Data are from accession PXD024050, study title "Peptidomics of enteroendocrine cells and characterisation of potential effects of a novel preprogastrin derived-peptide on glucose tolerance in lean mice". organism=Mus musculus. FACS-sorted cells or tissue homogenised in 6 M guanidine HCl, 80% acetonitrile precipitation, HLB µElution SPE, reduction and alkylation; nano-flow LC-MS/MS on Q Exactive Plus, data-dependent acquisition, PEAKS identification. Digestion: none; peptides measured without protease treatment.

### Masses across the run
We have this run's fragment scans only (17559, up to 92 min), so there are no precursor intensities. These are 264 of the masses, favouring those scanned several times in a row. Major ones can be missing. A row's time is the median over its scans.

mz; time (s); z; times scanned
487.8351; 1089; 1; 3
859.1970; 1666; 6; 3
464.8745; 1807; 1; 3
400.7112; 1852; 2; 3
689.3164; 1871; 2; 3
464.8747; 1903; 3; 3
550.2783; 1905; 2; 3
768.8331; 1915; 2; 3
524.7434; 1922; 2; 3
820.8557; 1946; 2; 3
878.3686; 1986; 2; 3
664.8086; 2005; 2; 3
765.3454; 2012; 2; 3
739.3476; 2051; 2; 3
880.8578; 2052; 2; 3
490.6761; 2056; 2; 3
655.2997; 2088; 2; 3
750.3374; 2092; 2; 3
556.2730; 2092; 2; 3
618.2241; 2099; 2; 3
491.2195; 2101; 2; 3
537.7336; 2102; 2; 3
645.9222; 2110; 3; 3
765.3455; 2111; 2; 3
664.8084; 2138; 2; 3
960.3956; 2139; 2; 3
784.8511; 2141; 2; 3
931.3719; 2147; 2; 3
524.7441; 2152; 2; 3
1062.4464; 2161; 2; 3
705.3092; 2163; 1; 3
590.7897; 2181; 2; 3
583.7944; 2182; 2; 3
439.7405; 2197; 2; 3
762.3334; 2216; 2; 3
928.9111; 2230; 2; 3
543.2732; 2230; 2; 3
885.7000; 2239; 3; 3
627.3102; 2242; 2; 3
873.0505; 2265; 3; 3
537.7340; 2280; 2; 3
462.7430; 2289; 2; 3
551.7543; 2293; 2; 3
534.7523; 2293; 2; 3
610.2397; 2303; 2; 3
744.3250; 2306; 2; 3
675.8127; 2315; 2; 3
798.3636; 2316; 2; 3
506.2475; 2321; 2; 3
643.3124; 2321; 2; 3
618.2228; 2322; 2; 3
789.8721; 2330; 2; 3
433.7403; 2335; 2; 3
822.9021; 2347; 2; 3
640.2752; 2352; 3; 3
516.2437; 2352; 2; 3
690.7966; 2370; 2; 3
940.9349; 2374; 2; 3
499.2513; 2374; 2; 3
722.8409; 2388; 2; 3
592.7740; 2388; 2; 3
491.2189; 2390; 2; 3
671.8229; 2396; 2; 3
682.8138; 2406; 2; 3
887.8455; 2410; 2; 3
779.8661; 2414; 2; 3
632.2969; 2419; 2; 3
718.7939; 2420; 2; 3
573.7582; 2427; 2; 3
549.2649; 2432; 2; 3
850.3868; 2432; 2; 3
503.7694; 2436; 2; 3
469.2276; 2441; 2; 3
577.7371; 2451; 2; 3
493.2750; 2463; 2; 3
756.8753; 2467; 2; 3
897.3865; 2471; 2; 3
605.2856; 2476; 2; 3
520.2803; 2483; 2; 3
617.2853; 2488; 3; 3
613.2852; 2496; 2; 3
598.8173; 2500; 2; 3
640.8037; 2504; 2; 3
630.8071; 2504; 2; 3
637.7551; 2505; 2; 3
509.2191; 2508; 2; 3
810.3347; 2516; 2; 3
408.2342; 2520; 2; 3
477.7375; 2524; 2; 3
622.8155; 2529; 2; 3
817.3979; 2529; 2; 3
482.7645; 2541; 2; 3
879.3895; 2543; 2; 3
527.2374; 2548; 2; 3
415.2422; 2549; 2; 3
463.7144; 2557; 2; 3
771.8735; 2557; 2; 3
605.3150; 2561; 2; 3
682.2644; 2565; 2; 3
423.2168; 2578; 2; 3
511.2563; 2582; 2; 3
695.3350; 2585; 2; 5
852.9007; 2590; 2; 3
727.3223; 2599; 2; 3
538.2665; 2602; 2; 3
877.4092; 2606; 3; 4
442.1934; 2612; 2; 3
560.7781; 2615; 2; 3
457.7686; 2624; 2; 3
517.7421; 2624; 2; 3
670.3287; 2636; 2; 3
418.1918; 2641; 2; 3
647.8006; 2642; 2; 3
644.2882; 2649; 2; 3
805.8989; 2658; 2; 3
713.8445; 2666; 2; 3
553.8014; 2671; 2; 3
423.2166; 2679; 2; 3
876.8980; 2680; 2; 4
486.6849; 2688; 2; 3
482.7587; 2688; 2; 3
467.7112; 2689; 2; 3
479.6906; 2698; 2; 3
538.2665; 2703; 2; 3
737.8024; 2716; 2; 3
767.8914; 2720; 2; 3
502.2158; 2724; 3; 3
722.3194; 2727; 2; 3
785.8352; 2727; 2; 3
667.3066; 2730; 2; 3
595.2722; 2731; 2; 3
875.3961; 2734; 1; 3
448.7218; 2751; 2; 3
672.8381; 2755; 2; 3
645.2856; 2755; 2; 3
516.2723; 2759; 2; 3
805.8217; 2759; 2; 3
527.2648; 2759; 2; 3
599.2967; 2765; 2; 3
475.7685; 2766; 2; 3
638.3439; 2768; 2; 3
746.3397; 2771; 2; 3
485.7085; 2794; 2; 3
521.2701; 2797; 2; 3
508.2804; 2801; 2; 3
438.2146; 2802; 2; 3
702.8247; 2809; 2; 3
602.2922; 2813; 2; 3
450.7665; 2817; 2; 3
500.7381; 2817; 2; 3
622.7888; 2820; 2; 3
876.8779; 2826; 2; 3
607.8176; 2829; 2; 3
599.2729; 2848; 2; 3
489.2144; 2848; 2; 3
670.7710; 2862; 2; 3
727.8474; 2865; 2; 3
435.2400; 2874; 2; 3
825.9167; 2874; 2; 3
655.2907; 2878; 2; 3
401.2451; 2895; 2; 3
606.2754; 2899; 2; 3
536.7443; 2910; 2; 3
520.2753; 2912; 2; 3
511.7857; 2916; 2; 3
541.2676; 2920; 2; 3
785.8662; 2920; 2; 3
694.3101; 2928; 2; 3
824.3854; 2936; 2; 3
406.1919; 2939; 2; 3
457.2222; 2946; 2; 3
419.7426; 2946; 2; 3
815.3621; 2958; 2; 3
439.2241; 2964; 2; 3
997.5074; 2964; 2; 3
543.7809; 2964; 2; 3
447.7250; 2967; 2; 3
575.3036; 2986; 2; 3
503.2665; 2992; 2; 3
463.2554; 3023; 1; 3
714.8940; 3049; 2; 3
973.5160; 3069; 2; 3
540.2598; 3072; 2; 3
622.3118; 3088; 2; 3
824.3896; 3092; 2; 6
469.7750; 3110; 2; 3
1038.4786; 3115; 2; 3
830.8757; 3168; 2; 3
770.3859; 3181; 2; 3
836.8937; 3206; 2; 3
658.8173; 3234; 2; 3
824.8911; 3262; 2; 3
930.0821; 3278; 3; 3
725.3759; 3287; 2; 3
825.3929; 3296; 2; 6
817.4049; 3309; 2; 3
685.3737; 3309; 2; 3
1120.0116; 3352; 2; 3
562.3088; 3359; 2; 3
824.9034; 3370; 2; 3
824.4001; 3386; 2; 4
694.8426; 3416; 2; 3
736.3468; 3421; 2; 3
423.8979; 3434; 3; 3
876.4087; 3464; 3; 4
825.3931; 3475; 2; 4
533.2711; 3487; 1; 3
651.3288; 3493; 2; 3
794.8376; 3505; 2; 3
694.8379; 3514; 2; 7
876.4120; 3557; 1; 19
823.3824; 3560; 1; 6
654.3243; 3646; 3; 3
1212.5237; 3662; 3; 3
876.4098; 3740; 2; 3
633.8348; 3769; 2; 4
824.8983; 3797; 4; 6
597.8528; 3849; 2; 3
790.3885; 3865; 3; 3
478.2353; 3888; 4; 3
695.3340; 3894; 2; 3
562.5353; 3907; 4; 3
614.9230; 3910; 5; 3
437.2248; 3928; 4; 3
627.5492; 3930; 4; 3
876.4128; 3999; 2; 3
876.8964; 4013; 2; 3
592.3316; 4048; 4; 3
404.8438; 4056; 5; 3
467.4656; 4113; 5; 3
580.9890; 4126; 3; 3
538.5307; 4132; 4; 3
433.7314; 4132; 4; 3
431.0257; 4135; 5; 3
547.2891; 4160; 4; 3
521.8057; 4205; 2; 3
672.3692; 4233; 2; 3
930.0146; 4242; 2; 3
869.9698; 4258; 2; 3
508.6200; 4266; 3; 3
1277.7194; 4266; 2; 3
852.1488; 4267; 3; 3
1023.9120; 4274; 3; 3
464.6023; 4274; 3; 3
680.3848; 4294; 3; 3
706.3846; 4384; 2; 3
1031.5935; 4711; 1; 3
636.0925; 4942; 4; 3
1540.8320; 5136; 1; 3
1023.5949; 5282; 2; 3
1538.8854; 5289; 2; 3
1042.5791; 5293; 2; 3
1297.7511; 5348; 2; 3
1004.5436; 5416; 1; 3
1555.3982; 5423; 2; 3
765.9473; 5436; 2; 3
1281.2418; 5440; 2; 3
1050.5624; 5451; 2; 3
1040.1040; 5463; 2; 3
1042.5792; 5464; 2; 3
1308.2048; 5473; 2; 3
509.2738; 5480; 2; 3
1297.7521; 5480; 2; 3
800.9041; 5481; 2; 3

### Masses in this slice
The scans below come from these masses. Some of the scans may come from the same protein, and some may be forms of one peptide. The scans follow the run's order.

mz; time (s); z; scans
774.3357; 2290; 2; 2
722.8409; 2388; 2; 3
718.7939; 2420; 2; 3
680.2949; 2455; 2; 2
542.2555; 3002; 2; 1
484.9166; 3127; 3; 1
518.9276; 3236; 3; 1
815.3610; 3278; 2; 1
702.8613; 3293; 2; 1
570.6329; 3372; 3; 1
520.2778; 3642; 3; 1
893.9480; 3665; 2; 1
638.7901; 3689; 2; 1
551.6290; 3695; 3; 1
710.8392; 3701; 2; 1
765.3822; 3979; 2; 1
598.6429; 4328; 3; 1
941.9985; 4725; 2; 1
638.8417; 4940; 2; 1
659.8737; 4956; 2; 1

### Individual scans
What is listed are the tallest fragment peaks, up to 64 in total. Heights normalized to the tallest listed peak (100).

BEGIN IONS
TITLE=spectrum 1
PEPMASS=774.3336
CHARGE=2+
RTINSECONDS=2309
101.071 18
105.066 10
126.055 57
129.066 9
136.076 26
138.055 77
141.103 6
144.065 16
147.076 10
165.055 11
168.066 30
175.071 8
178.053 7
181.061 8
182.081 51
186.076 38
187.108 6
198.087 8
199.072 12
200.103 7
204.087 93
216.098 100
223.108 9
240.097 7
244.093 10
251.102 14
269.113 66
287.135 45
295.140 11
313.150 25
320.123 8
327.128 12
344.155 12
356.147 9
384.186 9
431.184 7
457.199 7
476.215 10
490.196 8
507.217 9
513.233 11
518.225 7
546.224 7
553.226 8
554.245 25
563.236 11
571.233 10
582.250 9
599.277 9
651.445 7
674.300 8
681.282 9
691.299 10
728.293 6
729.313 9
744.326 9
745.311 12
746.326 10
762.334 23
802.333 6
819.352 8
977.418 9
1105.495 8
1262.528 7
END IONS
Fragment assignments:
182.081 y1
269.113 y2
356.147 y3
571.233 y5
216.098 b2
287.135 b3
384.186 b4
599.277 b6
762.334 b7
977.418 b9
1105.495 b10
251.102 y2-H2O
553.226 y5-H2O
681.282 y6-H2O
198.087 b2-H2O
199.072 b2-NH3
582.250 b6-NH3
744.326 b7-H2O
745.311 b7-NH3
1262.528 b12-NH3
147.076 int. SS-CO
175.071 int. SS
200.103 int. QA
295.140 int. PSQ-H2O
313.150 int. PSQ
344.155 int. SQQ
431.184 int. SQQS
476.215 int. PSQY
507.217 int. QYSQ
691.299 int. PSQYSQ
101.071 Q immonium
136.076 Y immonium
Candidate: SQAPSQYSQQSSSY - 0.99
Protein: RNA-binding protein EWS (Ewsr1, Q61545)

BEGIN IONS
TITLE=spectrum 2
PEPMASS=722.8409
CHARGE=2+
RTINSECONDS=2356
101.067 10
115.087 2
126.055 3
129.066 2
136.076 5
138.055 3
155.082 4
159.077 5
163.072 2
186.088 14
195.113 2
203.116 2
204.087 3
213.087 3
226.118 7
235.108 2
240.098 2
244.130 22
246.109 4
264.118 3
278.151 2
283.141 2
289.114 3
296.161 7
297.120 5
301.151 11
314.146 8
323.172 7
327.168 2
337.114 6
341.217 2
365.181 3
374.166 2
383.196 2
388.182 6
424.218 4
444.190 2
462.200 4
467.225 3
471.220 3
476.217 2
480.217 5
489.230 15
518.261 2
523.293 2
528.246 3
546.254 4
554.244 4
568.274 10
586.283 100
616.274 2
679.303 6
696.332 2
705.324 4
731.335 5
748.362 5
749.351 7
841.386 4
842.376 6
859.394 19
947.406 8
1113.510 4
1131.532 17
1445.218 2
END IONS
Fragment assignments:
163.072 y2
264.118 y3
489.230 y5
586.283 y6
749.351 y7
1131.532 y11
186.088 b2
314.146 b3
696.332 b7
859.394 b8
246.109 y3-H2O
374.166 y4-H2O
471.220 y5-H2O
568.274 y6-H2O
731.335 y7-H2O
297.120 b3-NH3
679.303 b7-NH3
841.386 b8-H2O
159.077 int. TG
195.113 int. PP
226.118 int. QP
278.151 int. PPT-H2O
296.161 int. PPT
323.172 int. QPP
327.168 int. PQT
424.218 int. QPPT
546.254 int. PPTSY
136.076 Y immonium
Candidate: GQQPPTSYPPQTGS - 0.99
Protein: RNA-binding protein EWS (Ewsr1, Q61545)

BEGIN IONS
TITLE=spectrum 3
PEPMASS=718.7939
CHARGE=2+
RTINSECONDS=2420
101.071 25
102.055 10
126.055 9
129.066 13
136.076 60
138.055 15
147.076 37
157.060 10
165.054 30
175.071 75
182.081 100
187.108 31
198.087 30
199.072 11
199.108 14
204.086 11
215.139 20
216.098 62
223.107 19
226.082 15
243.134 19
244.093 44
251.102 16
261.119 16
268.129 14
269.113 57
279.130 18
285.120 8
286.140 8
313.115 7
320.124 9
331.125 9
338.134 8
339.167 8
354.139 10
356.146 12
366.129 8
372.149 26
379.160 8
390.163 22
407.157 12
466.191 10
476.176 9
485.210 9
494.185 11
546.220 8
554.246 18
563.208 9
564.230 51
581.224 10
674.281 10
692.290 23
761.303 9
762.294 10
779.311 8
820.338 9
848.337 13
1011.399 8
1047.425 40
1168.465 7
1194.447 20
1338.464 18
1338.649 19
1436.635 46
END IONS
Fragment assignments:
182.081 y1
269.113 y2
356.146 y3
762.294 y6
1047.425 y9
175.071 b2
390.163 b4
1168.465 b11
251.102 y2-H2O
338.134 y3-H2O
466.191 y4-H2O
581.224 y5-H2O
157.060 b2-H2O
244.093 b3-H2O
372.149 b4-H2O
147.076 a2
198.087 int. SQ-H2O
199.108 int. PT
216.098 int. SQ
268.129 int. PTS-H2O
286.140 int. PTS
313.115 int. DQS-H2O
331.125 int. DQS
366.129 int. SYD
407.157 int. YDQ
494.185 int. SYDQ
564.230 int. PTSYD
692.290 int. PTSYDQ
101.071 Q immonium
136.076 Y immonium
Candidate: SSSQPTSYDQSSY - 0.99
Protein: RNA-binding protein EWS (Ewsr1, Q61545)

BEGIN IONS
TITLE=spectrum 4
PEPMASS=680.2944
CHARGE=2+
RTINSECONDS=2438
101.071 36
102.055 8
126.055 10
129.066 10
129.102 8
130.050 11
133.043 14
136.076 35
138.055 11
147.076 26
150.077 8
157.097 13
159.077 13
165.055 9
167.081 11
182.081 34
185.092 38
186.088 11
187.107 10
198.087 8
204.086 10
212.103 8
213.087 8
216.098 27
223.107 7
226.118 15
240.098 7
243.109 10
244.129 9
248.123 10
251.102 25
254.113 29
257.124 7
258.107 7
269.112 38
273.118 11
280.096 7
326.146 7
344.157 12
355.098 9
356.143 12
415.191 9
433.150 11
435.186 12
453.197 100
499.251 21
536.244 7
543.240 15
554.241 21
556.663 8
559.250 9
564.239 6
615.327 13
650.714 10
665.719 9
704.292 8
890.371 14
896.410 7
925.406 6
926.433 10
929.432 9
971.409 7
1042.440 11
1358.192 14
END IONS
Fragment assignments:
182.081 y1
269.112 y2
356.143 y3
453.197 y4
216.098 b2
344.157 b3
559.250 b5
251.102 y2-H2O
435.186 y4-H2O
198.087 b2-H2O
326.146 b3-H2O
890.371 b8-NH3
101.071 Q immonium
136.076 Y immonium
Candidate: SQQNTYGQPSSY - 0.99
Protein: RNA-binding protein EWS (Ewsr1, Q61545)

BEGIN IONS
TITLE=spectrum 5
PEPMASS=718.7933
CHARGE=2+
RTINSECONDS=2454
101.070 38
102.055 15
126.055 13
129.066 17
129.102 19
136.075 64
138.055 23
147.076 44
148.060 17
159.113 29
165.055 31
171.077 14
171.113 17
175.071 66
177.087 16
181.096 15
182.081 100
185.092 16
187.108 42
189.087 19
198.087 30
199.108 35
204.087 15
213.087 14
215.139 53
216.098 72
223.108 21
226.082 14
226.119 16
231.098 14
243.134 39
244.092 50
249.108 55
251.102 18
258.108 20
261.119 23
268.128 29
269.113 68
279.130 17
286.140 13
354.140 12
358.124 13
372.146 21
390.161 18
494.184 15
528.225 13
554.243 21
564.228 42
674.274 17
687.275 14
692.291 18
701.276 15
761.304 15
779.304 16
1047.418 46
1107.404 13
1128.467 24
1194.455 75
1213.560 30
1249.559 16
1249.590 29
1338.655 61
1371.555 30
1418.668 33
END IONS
Same precursor as scan 3. Recurring here: that scan's b2, b4, y1, y2 and y9.
Fragment assignments:
182.081 y1
269.113 y2
1047.418 y9
175.071 b2
390.161 b4
251.102 y2-H2O
244.092 b3-H2O
372.146 b4-H2O
147.076 a2
268.128 int. PTS-H2O
286.140 int. PTS
494.184 int. SYDQ
564.228 int. PTSYD
692.291 int. PTSYDQ
101.070 Q immonium
136.075 Y immonium
Candidate: SSSQPTSYDQSSY - 0.90
Protein: RNA-binding protein EWS (Ewsr1, Q61545)

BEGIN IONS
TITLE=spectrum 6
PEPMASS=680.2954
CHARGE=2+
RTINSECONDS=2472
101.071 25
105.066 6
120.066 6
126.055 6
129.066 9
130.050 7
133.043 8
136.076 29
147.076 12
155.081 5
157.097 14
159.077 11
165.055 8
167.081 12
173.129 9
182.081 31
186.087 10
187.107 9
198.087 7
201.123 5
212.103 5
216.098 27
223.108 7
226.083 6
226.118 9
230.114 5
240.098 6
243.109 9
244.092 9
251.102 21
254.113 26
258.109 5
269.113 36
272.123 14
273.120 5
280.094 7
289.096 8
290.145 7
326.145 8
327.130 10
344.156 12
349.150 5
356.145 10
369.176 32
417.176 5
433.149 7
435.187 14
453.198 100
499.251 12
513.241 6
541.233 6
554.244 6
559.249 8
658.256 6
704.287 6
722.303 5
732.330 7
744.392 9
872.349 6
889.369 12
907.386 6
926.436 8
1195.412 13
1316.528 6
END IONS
The same precursor as scan 4. Recurring here: scan 4's b2, b3, b5, y1, y2, y3 and y4.
Fragment assignments:
182.081 y1
269.113 y2
356.145 y3
453.198 y4
216.098 b2
344.156 b3
559.249 b5
722.303 b6
907.386 b8
251.102 y2-H2O
435.187 y4-H2O
198.087 b2-H2O
326.145 b3-H2O
327.130 b3-NH3
541.233 b5-H2O
186.087 int. GQ
226.118 int. QP
243.109 int. QN
254.113 int. PSS-H2O
272.123 int. PSS
349.150 int. YGQ
101.071 Q immonium
136.076 Y immonium
Candidate: SQQNTYGQPSSY - 0.99
Protein: RNA-binding protein EWS (Ewsr1, Q61545)

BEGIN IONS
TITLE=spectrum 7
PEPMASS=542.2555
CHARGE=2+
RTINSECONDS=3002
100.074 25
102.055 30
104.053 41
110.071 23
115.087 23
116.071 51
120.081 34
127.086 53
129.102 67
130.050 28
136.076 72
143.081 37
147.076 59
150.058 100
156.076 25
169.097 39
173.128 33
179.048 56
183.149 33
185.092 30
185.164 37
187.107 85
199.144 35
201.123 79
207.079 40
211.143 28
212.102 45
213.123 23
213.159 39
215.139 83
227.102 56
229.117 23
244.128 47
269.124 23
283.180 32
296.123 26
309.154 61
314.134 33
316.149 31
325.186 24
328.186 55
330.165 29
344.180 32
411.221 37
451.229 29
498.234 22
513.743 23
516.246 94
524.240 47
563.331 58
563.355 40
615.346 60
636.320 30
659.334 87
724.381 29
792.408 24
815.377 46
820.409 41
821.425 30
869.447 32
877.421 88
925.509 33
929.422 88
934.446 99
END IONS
Fragment assignments:
150.058 y1
207.079 y2
815.377 y9
929.422 y11
513.743 y12++
212.102 b3
269.124 b4
636.320 b8
820.409 b10
877.421 b11
934.446 b12
127.086 a2
792.408 a10
309.154 int. PGGP
104.053 M immonium
Candidate: GPGGPRGGPSGGM - 0.99
Protein: Ras GTPase-activating protein-binding protein 1 (G3bp1, P97855)

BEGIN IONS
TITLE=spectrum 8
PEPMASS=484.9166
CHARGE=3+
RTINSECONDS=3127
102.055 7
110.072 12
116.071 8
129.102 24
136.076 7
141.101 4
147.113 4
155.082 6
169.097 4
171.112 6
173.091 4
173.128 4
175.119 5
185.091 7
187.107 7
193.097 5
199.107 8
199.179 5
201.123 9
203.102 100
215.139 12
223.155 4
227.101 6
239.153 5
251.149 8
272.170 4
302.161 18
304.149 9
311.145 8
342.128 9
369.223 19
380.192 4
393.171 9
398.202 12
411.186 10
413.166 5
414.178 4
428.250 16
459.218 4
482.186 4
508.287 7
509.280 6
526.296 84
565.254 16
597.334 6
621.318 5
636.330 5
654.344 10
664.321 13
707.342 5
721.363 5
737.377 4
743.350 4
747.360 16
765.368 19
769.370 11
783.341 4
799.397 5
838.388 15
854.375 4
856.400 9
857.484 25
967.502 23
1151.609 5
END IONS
Fragment assignments:
147.113 y1
526.296 y5
597.334 y6
799.397 y8
428.250 b4
654.344 b6
769.370 b7
856.400 b8
129.102 y1-H2O
636.330 b6-H2O
838.388 b8-H2O
342.128 int. PED
380.192 int. PPGQ
413.166 int. APED
102.055 E immonium
Candidate: KVEAPEDSAPPGQK - 0.90
Protein: Mitotic interactor and substrate of PLK1 (Misp, Q9D279)

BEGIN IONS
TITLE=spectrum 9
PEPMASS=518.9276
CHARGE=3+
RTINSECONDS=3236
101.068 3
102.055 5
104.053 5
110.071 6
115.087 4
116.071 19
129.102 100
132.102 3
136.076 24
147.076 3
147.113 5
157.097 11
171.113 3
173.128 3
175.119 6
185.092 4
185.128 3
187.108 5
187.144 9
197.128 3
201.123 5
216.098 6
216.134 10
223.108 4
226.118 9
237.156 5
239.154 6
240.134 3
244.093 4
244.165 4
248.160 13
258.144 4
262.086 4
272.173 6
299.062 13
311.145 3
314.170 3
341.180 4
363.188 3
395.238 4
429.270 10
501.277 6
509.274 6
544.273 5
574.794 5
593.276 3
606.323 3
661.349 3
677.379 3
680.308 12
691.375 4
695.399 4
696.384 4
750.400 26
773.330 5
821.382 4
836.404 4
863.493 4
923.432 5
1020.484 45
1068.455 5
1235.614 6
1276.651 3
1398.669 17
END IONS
Fragment assignments:
147.113 y1
248.160 y2
363.188 y3
593.276 y5
680.308 y6
836.404 y8
923.432 y9
1020.484 y10
574.794 y11++
1235.614 y12
1398.669 y13
157.097 b2
116.071 y2-NH3++
129.102 a2
185.092 int. PS
187.108 int. VS
216.134 int. SK
341.180 int. PSGV
102.055 E immonium
136.076 Y immonium
Candidate: GVYSKPSGVSTEDTK - 0.99
Protein: Mitotic interactor and substrate of PLK1 (Misp, Q9D279)

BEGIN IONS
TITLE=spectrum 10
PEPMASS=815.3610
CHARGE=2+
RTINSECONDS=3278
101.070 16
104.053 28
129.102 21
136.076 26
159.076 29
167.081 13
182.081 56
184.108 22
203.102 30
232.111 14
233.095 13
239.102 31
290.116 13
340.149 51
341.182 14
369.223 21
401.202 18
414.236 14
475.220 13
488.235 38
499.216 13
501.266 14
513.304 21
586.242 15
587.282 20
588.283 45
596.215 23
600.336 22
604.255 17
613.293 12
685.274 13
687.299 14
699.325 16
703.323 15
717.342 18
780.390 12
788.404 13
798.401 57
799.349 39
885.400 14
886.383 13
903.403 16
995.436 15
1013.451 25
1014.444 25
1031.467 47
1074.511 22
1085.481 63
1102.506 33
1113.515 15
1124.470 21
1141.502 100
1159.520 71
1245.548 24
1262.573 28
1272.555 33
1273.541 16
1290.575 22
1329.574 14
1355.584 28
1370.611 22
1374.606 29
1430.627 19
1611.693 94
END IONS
Fragment assignments:
182.081 y1
239.102 y2
340.149 y3
1370.611 y14
903.403 b9
1031.467 b10
1102.506 b11
1159.520 b12
1290.575 b13
799.349 b8-NH3
885.400 b9-H2O
886.383 b9-NH3
1013.451 b10-H2O
1014.444 b10-NH3
1085.481 b11-NH3
1272.555 b13-H2O
1273.541 b13-NH3
687.299 b14-H2O++
1430.627 b15-H2O
101.070 a1
232.111 a2
1074.511 a11
1262.573 a13
159.076 int. GT
233.095 int. MT
290.116 int. MGT
104.053 M immonium
136.076 Y immonium
Candidate: QMGTNRGASQAGMTGY - 0.99
Protein: Transgelin-2 (Tagln2, Q9WVA4)

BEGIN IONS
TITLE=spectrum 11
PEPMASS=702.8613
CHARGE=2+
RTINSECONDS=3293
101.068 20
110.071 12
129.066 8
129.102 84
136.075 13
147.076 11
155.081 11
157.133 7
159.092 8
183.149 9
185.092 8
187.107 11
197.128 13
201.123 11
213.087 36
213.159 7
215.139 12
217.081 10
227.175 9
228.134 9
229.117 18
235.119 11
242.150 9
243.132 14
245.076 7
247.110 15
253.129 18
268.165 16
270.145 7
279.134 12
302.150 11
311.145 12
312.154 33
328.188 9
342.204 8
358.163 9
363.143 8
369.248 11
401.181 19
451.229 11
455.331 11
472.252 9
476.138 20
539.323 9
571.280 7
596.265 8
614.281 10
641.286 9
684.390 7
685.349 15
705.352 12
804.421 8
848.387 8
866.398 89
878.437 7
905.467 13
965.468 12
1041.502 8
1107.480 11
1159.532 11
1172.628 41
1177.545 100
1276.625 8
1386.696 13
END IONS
Fragment assignments:
253.129 y2
641.286 y6
866.398 y8
965.468 y9
1177.545 y11
1276.625 y12
539.323 b5
235.119 y2-H2O
848.387 y8-H2O
1159.532 y11-H2O
804.421 b8-NH3
905.467 b9-NH3
312.154 int. VPD
614.281 int. PQGTET
110.071 H immonium
Candidate: KVPDVPQGTETPH - 0.99
Protein: Mitotic interactor and substrate of PLK1 (Misp, Q9D279)

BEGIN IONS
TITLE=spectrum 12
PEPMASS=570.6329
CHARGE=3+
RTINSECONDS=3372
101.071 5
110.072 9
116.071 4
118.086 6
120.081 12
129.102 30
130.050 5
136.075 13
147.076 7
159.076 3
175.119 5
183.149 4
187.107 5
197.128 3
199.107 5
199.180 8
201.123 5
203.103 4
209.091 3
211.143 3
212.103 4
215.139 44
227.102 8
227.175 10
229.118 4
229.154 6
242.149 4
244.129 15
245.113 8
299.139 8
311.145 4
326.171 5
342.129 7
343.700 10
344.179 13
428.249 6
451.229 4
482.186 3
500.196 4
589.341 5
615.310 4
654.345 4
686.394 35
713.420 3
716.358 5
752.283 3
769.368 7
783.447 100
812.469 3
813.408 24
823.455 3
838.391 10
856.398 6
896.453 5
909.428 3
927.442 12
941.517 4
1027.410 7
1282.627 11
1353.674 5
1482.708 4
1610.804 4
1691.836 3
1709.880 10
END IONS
Relative to scan 8, the neutral mass is about 257.15 Da heavier. The peaks in common include that scan's b4, b6, b7 and b8. Moved by the same mass: scan 8's y5 to 783.447 (y7 here).
Fragment assignments:
175.119 y1
589.341 y5
686.394 y6
343.700 y6++
783.447 y7
941.517 y9
1282.627 y12
1353.674 y13
1482.708 y14
428.249 b4
654.345 b6
769.368 b7
856.398 b8
927.442 b9
211.143 b2-NH3
838.391 b8-H2O
909.428 b9-H2O
1709.880 precursor
342.129 int. PED
500.196 int. PEDSA
101.071 Q immonium
Candidate: KVEAPEDSAPPGQKTR - 0.99
Protein: Mitotic interactor and substrate of PLK1 (Misp, Q9D279)

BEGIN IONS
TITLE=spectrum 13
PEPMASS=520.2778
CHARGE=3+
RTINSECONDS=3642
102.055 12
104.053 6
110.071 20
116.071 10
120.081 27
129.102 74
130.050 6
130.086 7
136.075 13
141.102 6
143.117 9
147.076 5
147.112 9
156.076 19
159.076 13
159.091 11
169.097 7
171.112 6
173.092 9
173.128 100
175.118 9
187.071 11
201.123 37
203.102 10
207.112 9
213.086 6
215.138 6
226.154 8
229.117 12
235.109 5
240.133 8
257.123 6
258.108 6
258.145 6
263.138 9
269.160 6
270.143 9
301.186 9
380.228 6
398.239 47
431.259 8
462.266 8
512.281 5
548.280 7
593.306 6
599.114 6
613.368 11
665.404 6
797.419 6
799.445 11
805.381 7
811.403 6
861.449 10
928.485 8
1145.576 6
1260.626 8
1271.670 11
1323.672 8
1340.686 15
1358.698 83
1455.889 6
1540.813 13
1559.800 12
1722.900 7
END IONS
Fragment assignments:
147.112 y1
301.186 y3
398.239 y4
613.368 y6
799.445 y7
928.485 y8
1271.670 y11
1358.698 y12
201.123 b2
129.102 y1-H2O
130.086 y1-NH3
380.228 y4-H2O
1340.686 y12-H2O
270.143 b3-H2O
173.128 a2
226.154 int. KP
258.108 int. QE
102.055 E immonium
159.091 W immonium
Candidate: SLSSKQEWSKPPGK - 0.99
Protein: Mitotic interactor and substrate of PLK1 (Misp, Q9D279)

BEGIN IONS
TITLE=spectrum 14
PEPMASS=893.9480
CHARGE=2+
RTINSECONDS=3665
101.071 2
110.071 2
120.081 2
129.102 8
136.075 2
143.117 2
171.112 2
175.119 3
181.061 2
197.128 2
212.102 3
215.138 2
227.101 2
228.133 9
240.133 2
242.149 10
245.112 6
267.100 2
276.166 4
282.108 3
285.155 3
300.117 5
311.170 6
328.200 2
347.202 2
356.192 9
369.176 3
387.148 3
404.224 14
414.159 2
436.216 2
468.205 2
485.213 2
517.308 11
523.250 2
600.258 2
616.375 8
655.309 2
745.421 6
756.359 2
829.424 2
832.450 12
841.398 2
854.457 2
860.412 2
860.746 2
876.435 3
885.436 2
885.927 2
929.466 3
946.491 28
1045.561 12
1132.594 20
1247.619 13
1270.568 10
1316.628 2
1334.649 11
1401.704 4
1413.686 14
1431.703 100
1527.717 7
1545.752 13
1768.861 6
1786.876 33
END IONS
Fragment assignments:
175.119 y1
276.166 y2
347.202 y3
404.224 y4
517.308 y5
616.375 y6
745.421 y7
832.450 y8
946.491 y9
1045.561 y10
1132.594 y11
1247.619 y12
1334.649 y13
1431.703 y14
1545.752 y15
242.149 b3
356.192 b4
655.309 b7
841.398 b9
929.466 y9-NH3
1413.686 y14-H2O
436.216 b5-NH3
523.250 b6-NH3
101.071 a2
328.200 a4
885.436 precursor-NH3++
143.117 int. GI-CO
171.112 int. GI
212.102 int. NP
228.133 int. IN
282.108 int. PSD-H2O
285.155 int. GIN
300.117 int. PSD
387.148 int. PSDS
414.159 int. NPSD
600.258 int. PSDSVN
Candidate: AGINPSDSVNSEVLGATR - 0.99
Protein: Mitotic interactor and substrate of PLK1 (Misp, Q9D279)

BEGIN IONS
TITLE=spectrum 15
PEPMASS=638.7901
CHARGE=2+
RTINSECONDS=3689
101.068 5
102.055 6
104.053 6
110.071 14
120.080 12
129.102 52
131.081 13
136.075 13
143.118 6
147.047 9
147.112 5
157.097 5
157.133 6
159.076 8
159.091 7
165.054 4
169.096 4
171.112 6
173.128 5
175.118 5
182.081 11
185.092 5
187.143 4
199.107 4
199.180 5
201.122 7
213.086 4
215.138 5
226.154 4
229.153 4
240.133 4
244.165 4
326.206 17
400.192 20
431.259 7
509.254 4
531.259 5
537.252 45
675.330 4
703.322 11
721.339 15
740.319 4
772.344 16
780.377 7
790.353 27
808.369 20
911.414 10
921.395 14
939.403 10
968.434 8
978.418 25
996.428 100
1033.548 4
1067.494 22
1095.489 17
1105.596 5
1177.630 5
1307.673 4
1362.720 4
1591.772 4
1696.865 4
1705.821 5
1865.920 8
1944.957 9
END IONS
Fragment assignments:
182.081 y1
740.319 y7
400.192 b3
537.252 b4
721.339 b6
808.369 b7
939.403 b8
996.428 b9
1095.489 b10
703.322 b6-H2O
790.353 b7-H2O
921.395 b8-H2O
978.418 b9-H2O
509.254 a4
780.377 a7
911.414 a8
968.434 a9
1067.494 a10
129.102 int. GV-CO
157.097 int. GV
185.092 int. PS
104.053 M immonium
110.071 H immonium
136.075 Y immonium
Candidate: RQDHPSSMGVY - 0.98
Protein: RNA-binding protein EWS (Ewsr1, Q61545)

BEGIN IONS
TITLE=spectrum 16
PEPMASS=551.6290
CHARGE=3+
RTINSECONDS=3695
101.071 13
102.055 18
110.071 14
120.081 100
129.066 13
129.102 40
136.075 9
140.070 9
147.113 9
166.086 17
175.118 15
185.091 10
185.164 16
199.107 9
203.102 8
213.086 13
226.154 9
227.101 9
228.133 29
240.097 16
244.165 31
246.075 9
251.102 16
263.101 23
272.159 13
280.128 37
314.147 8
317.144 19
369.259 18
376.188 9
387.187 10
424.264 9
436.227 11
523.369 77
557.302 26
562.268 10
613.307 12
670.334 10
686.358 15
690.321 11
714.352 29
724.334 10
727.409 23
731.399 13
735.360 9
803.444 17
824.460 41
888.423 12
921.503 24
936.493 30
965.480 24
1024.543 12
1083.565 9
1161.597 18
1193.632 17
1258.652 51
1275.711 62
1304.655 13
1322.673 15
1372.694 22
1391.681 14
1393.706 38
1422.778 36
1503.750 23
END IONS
Fragment assignments:
147.113 y1
244.165 y2
557.302 y5
727.409 y7
824.460 y8
1275.711 y12
1422.778 y13
129.102 y1-H2O
226.154 y2-H2O
213.086 b2-H2O
613.307 b5-H2O
714.352 b6-H2O
965.480 b9-H2O
102.055 a1
203.102 a2
314.147 int. NQA
101.071 Q immonium
120.081 F immonium
Candidate: ETFPRTPPGINQAPK - 0.99
Protein: Mitotic interactor and substrate of PLK1 (Misp, Q9D279)

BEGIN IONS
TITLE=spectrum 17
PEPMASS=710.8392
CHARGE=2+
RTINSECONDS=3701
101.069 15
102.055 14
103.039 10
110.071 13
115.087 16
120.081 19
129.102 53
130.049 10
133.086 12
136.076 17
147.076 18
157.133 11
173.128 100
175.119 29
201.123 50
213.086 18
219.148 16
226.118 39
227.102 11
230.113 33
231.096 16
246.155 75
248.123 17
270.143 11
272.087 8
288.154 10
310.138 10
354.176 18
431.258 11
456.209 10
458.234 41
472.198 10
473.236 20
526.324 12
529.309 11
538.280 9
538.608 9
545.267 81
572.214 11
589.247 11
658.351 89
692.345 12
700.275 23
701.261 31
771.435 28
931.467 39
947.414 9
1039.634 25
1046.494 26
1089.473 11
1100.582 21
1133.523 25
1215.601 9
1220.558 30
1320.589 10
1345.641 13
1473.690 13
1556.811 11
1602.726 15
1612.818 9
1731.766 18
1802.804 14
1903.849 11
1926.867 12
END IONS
Fragment assignments:
175.119 y1
246.155 y2
458.234 y4
545.267 y5
658.351 y6
771.435 y7
931.467 y8
1046.494 y9
1133.523 y10
1220.558 y11
201.123 b2
288.154 b3
270.143 b3-H2O
472.198 b5-H2O
173.128 a2
213.086 int. PD
Candidate: SLSSDC[Carbamidomethyl]ILSPDAR - 0.99
Protein: Mitotic interactor and substrate of PLK1 (Misp, Q9D279)

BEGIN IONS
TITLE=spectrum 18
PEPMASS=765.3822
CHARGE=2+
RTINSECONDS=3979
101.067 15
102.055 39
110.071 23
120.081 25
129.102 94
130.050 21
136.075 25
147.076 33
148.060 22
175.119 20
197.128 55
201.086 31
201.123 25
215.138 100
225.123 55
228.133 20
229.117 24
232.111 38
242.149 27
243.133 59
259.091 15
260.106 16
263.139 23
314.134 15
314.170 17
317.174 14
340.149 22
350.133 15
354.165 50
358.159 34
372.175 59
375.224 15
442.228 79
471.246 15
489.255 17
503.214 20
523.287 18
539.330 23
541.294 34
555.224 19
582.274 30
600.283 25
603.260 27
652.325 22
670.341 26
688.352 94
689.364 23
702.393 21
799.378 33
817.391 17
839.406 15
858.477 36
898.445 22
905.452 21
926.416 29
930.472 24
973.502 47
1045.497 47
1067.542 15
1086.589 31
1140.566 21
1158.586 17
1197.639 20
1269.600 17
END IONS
Fragment assignments:
148.060 y1
375.224 y3
688.352 y6
817.391 y7
930.472 y8
1045.497 y9
1158.586 y10
243.133 b2
372.175 b3
600.283 b5
130.050 y1-H2O
229.117 y2-H2O
670.341 y6-H2O
799.378 y7-H2O
1140.566 y10-H2O
225.123 b2-H2O
354.165 b3-H2O
582.274 b5-H2O
102.055 a1
215.138 a2
314.134 int. PTD
340.149 int. EID-H2O
358.159 int. EID
442.228 int. PTDK
471.246 int. IEID
541.294 int. PTDKV
Candidate: EIEIDIEPTDKVE - 0.99
Protein: Ubiquitin-like protein NEDD8 (Nedd8, P29595)

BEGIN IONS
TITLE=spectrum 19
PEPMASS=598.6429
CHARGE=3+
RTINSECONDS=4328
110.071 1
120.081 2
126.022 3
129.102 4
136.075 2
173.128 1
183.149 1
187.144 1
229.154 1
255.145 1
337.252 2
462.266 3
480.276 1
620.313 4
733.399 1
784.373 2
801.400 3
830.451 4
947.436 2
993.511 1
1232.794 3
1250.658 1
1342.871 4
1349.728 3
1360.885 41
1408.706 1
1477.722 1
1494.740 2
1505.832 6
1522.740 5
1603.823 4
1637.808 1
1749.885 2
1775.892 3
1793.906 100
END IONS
Fragment assignments:
620.313 y5
733.399 y6
830.451 y7
993.511 y8
1250.658 y10
1349.728 y11
1505.832 y12
801.400 b6
1408.706 b11
1522.740 b12
255.145 y2-NH3
1603.823 y13-NH3
784.373 b6-NH3
947.436 b7-NH3
1494.740 a12
1793.906 precursor
120.081 F immonium
136.075 Y immonium
Candidate: [Acetyl]-MDRVTRYPIFSNPR - 0.99
Protein: Mitotic interactor and substrate of PLK1 (Misp, Q9D279)

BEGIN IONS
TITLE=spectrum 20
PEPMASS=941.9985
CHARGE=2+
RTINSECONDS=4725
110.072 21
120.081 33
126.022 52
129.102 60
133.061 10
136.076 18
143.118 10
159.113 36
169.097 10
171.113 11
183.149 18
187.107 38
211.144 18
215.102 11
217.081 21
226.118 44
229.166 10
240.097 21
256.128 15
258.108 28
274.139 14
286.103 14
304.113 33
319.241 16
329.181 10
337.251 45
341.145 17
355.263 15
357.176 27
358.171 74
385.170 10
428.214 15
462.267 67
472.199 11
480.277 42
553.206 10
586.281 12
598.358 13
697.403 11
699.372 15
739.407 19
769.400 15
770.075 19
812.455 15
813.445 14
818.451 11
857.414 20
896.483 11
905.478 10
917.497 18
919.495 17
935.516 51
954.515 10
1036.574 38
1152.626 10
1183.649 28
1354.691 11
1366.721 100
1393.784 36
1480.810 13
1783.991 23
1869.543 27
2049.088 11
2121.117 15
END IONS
Fragment assignments:
739.407 y7
935.516 y9
1036.574 y10
1183.649 y11
1393.784 y13
697.403 y13++
1480.810 y14
187.107 b2
274.139 b3
169.097 b2-H2O
256.128 b3-H2O
385.170 b4-H2O
472.199 b5-H2O
159.113 a2
286.103 int. SES-H2O
304.113 int. SES
110.072 H immonium
120.081 F immonium
Candidate: SVSESPLFTPVHLNSGLV - 0.90
Protein: Mitotic interactor and substrate of PLK1 (Misp, Q9D279)

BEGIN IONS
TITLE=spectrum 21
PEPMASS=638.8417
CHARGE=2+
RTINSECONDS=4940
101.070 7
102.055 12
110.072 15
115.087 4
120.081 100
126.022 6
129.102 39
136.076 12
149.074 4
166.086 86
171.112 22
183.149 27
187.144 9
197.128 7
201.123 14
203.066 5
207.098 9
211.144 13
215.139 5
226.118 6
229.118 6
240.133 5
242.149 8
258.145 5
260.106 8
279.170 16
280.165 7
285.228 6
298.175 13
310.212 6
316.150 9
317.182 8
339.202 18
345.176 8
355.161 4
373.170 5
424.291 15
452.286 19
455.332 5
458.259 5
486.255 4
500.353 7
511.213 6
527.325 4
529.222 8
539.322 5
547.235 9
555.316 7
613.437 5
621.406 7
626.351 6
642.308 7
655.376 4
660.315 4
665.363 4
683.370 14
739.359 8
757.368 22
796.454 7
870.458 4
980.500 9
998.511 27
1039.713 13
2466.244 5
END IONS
Fragment assignments:
166.086 y1
279.170 y2
171.112 b2
242.149 b3
339.202 b4
452.286 b5
539.322 b6
626.351 b7
683.370 b8
796.454 b9
998.511 b11
665.363 b8-H2O
980.500 b11-H2O
424.291 a5
655.376 a8
183.149 int. PI-CO
201.123 int. IS
203.066 int. SD
211.144 int. PI
226.118 int. GAP
229.118 int. DL
240.133 int. SGL-H2O
258.145 int. SGL
280.165 int. PIS-H2O
298.175 int. PIS
316.150 int. LSD
345.176 int. ISSG
373.170 int. GLSD
555.316 int. PISSGL
120.081 F immonium
Candidate: LGAPISSGLSDLF - 0.99
Protein: AP-1 complex subunit beta-1 (Ap1b1, O35643)

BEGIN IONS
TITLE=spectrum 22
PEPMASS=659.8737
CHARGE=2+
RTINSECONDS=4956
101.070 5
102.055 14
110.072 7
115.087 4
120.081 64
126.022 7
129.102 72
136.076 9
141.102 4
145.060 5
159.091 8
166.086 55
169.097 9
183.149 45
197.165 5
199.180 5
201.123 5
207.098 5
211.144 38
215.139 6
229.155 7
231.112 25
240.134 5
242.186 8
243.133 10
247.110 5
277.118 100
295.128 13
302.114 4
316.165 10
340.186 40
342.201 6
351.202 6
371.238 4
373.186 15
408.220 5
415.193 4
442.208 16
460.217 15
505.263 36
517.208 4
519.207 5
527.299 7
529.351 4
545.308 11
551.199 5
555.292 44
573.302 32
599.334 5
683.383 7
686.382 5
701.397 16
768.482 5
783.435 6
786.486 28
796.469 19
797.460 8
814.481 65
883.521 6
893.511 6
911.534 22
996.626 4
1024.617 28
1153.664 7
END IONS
Fragment assignments:
166.086 y1
295.128 y2
505.263 y4
242.186 b2
701.397 b7
351.202 b7++
814.481 b8
911.534 b9
1024.617 b10
1153.664 b11
277.118 y2-H2O
683.383 b7-H2O
342.201 b7-H2O++
796.469 b8-H2O
797.460 b8-NH3
786.486 a8
996.626 a10
141.102 int. PA-CO
145.060 int. GS
169.097 int. PA
183.149 int. IP-CO
201.123 int. SI
211.144 int. IP
215.139 int. IE-CO
243.133 int. IE
316.165 int. PAF
340.186 int. PIE
373.186 int. PAFG
460.217 int. PAFGS
573.302 int. PAFGSI
102.055 E immonium
120.081 F immonium
Candidate: KIPAFGSIPIEF - 0.99
Protein: Xanthine dehydrogenase/oxidase (Xdh, Q00519)

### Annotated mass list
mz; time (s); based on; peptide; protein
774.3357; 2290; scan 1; SQAPSQYSQQSSSY; Ewsr1
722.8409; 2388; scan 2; GQQPPTSYPPQTGS; Ewsr1
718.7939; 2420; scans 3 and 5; SSSQPTSYDQSSY; Ewsr1
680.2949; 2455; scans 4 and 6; SQQNTYGQPSSY; Ewsr1
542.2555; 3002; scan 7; GPGGPRGGPSGGM; G3bp1
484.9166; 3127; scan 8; KVEAPEDSAPPGQK; Misp
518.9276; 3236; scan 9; GVYSKPSGVSTEDTK; Misp
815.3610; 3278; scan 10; QMGTNRGASQAGMTGY; Tagln2
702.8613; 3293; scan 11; KVPDVPQGTETPH; Misp
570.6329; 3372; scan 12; KVEAPEDSAPPGQKTR; Misp
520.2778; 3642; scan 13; SLSSKQEWSKPPGK; Misp
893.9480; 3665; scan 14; AGINPSDSVNSEVLGATR; Misp
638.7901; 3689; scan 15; RQDHPSSMGVY; Ewsr1
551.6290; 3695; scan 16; ETFPRTPPGINQAPK; Misp
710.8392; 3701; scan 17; SLSSDC[Carbamidomethyl]ILSPDAR; Misp
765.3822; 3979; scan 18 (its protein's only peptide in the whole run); EIEIDIEPTDKVE; Nedd8 (rests on one peptide)
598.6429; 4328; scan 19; [Acetyl]-MDRVTRYPIFSNPR; Misp
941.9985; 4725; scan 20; SVSESPLFTPVHLNSGLV; Misp
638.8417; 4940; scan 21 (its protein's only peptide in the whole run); LGAPISSGLSDLF; Ap1b1 (rests on one peptide)
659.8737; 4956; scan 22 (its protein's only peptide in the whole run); KIPAFGSIPIEF; Xdh (rests on one peptide)

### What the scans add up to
- Scans 1, 2, 3, 4, 5, 6 and 15: 5 peptides of RNA-binding protein EWS (Ewsr1, Q61545). These scans cover residues 196-220, 233-246, 248-261 and 268-278 of its 655 residues.
- Scans 8, 9, 11, 12, 13, 14, 16, 17, 19 and 20: 10 peptides of Mitotic interactor and substrate of PLK1 (Misp, Q9D279). These scans cover residues 1-14, 189-203, 362-374, 410-424, 445-458, 478-490, 568-585, 587-602 and 608-625 of its 648 residues.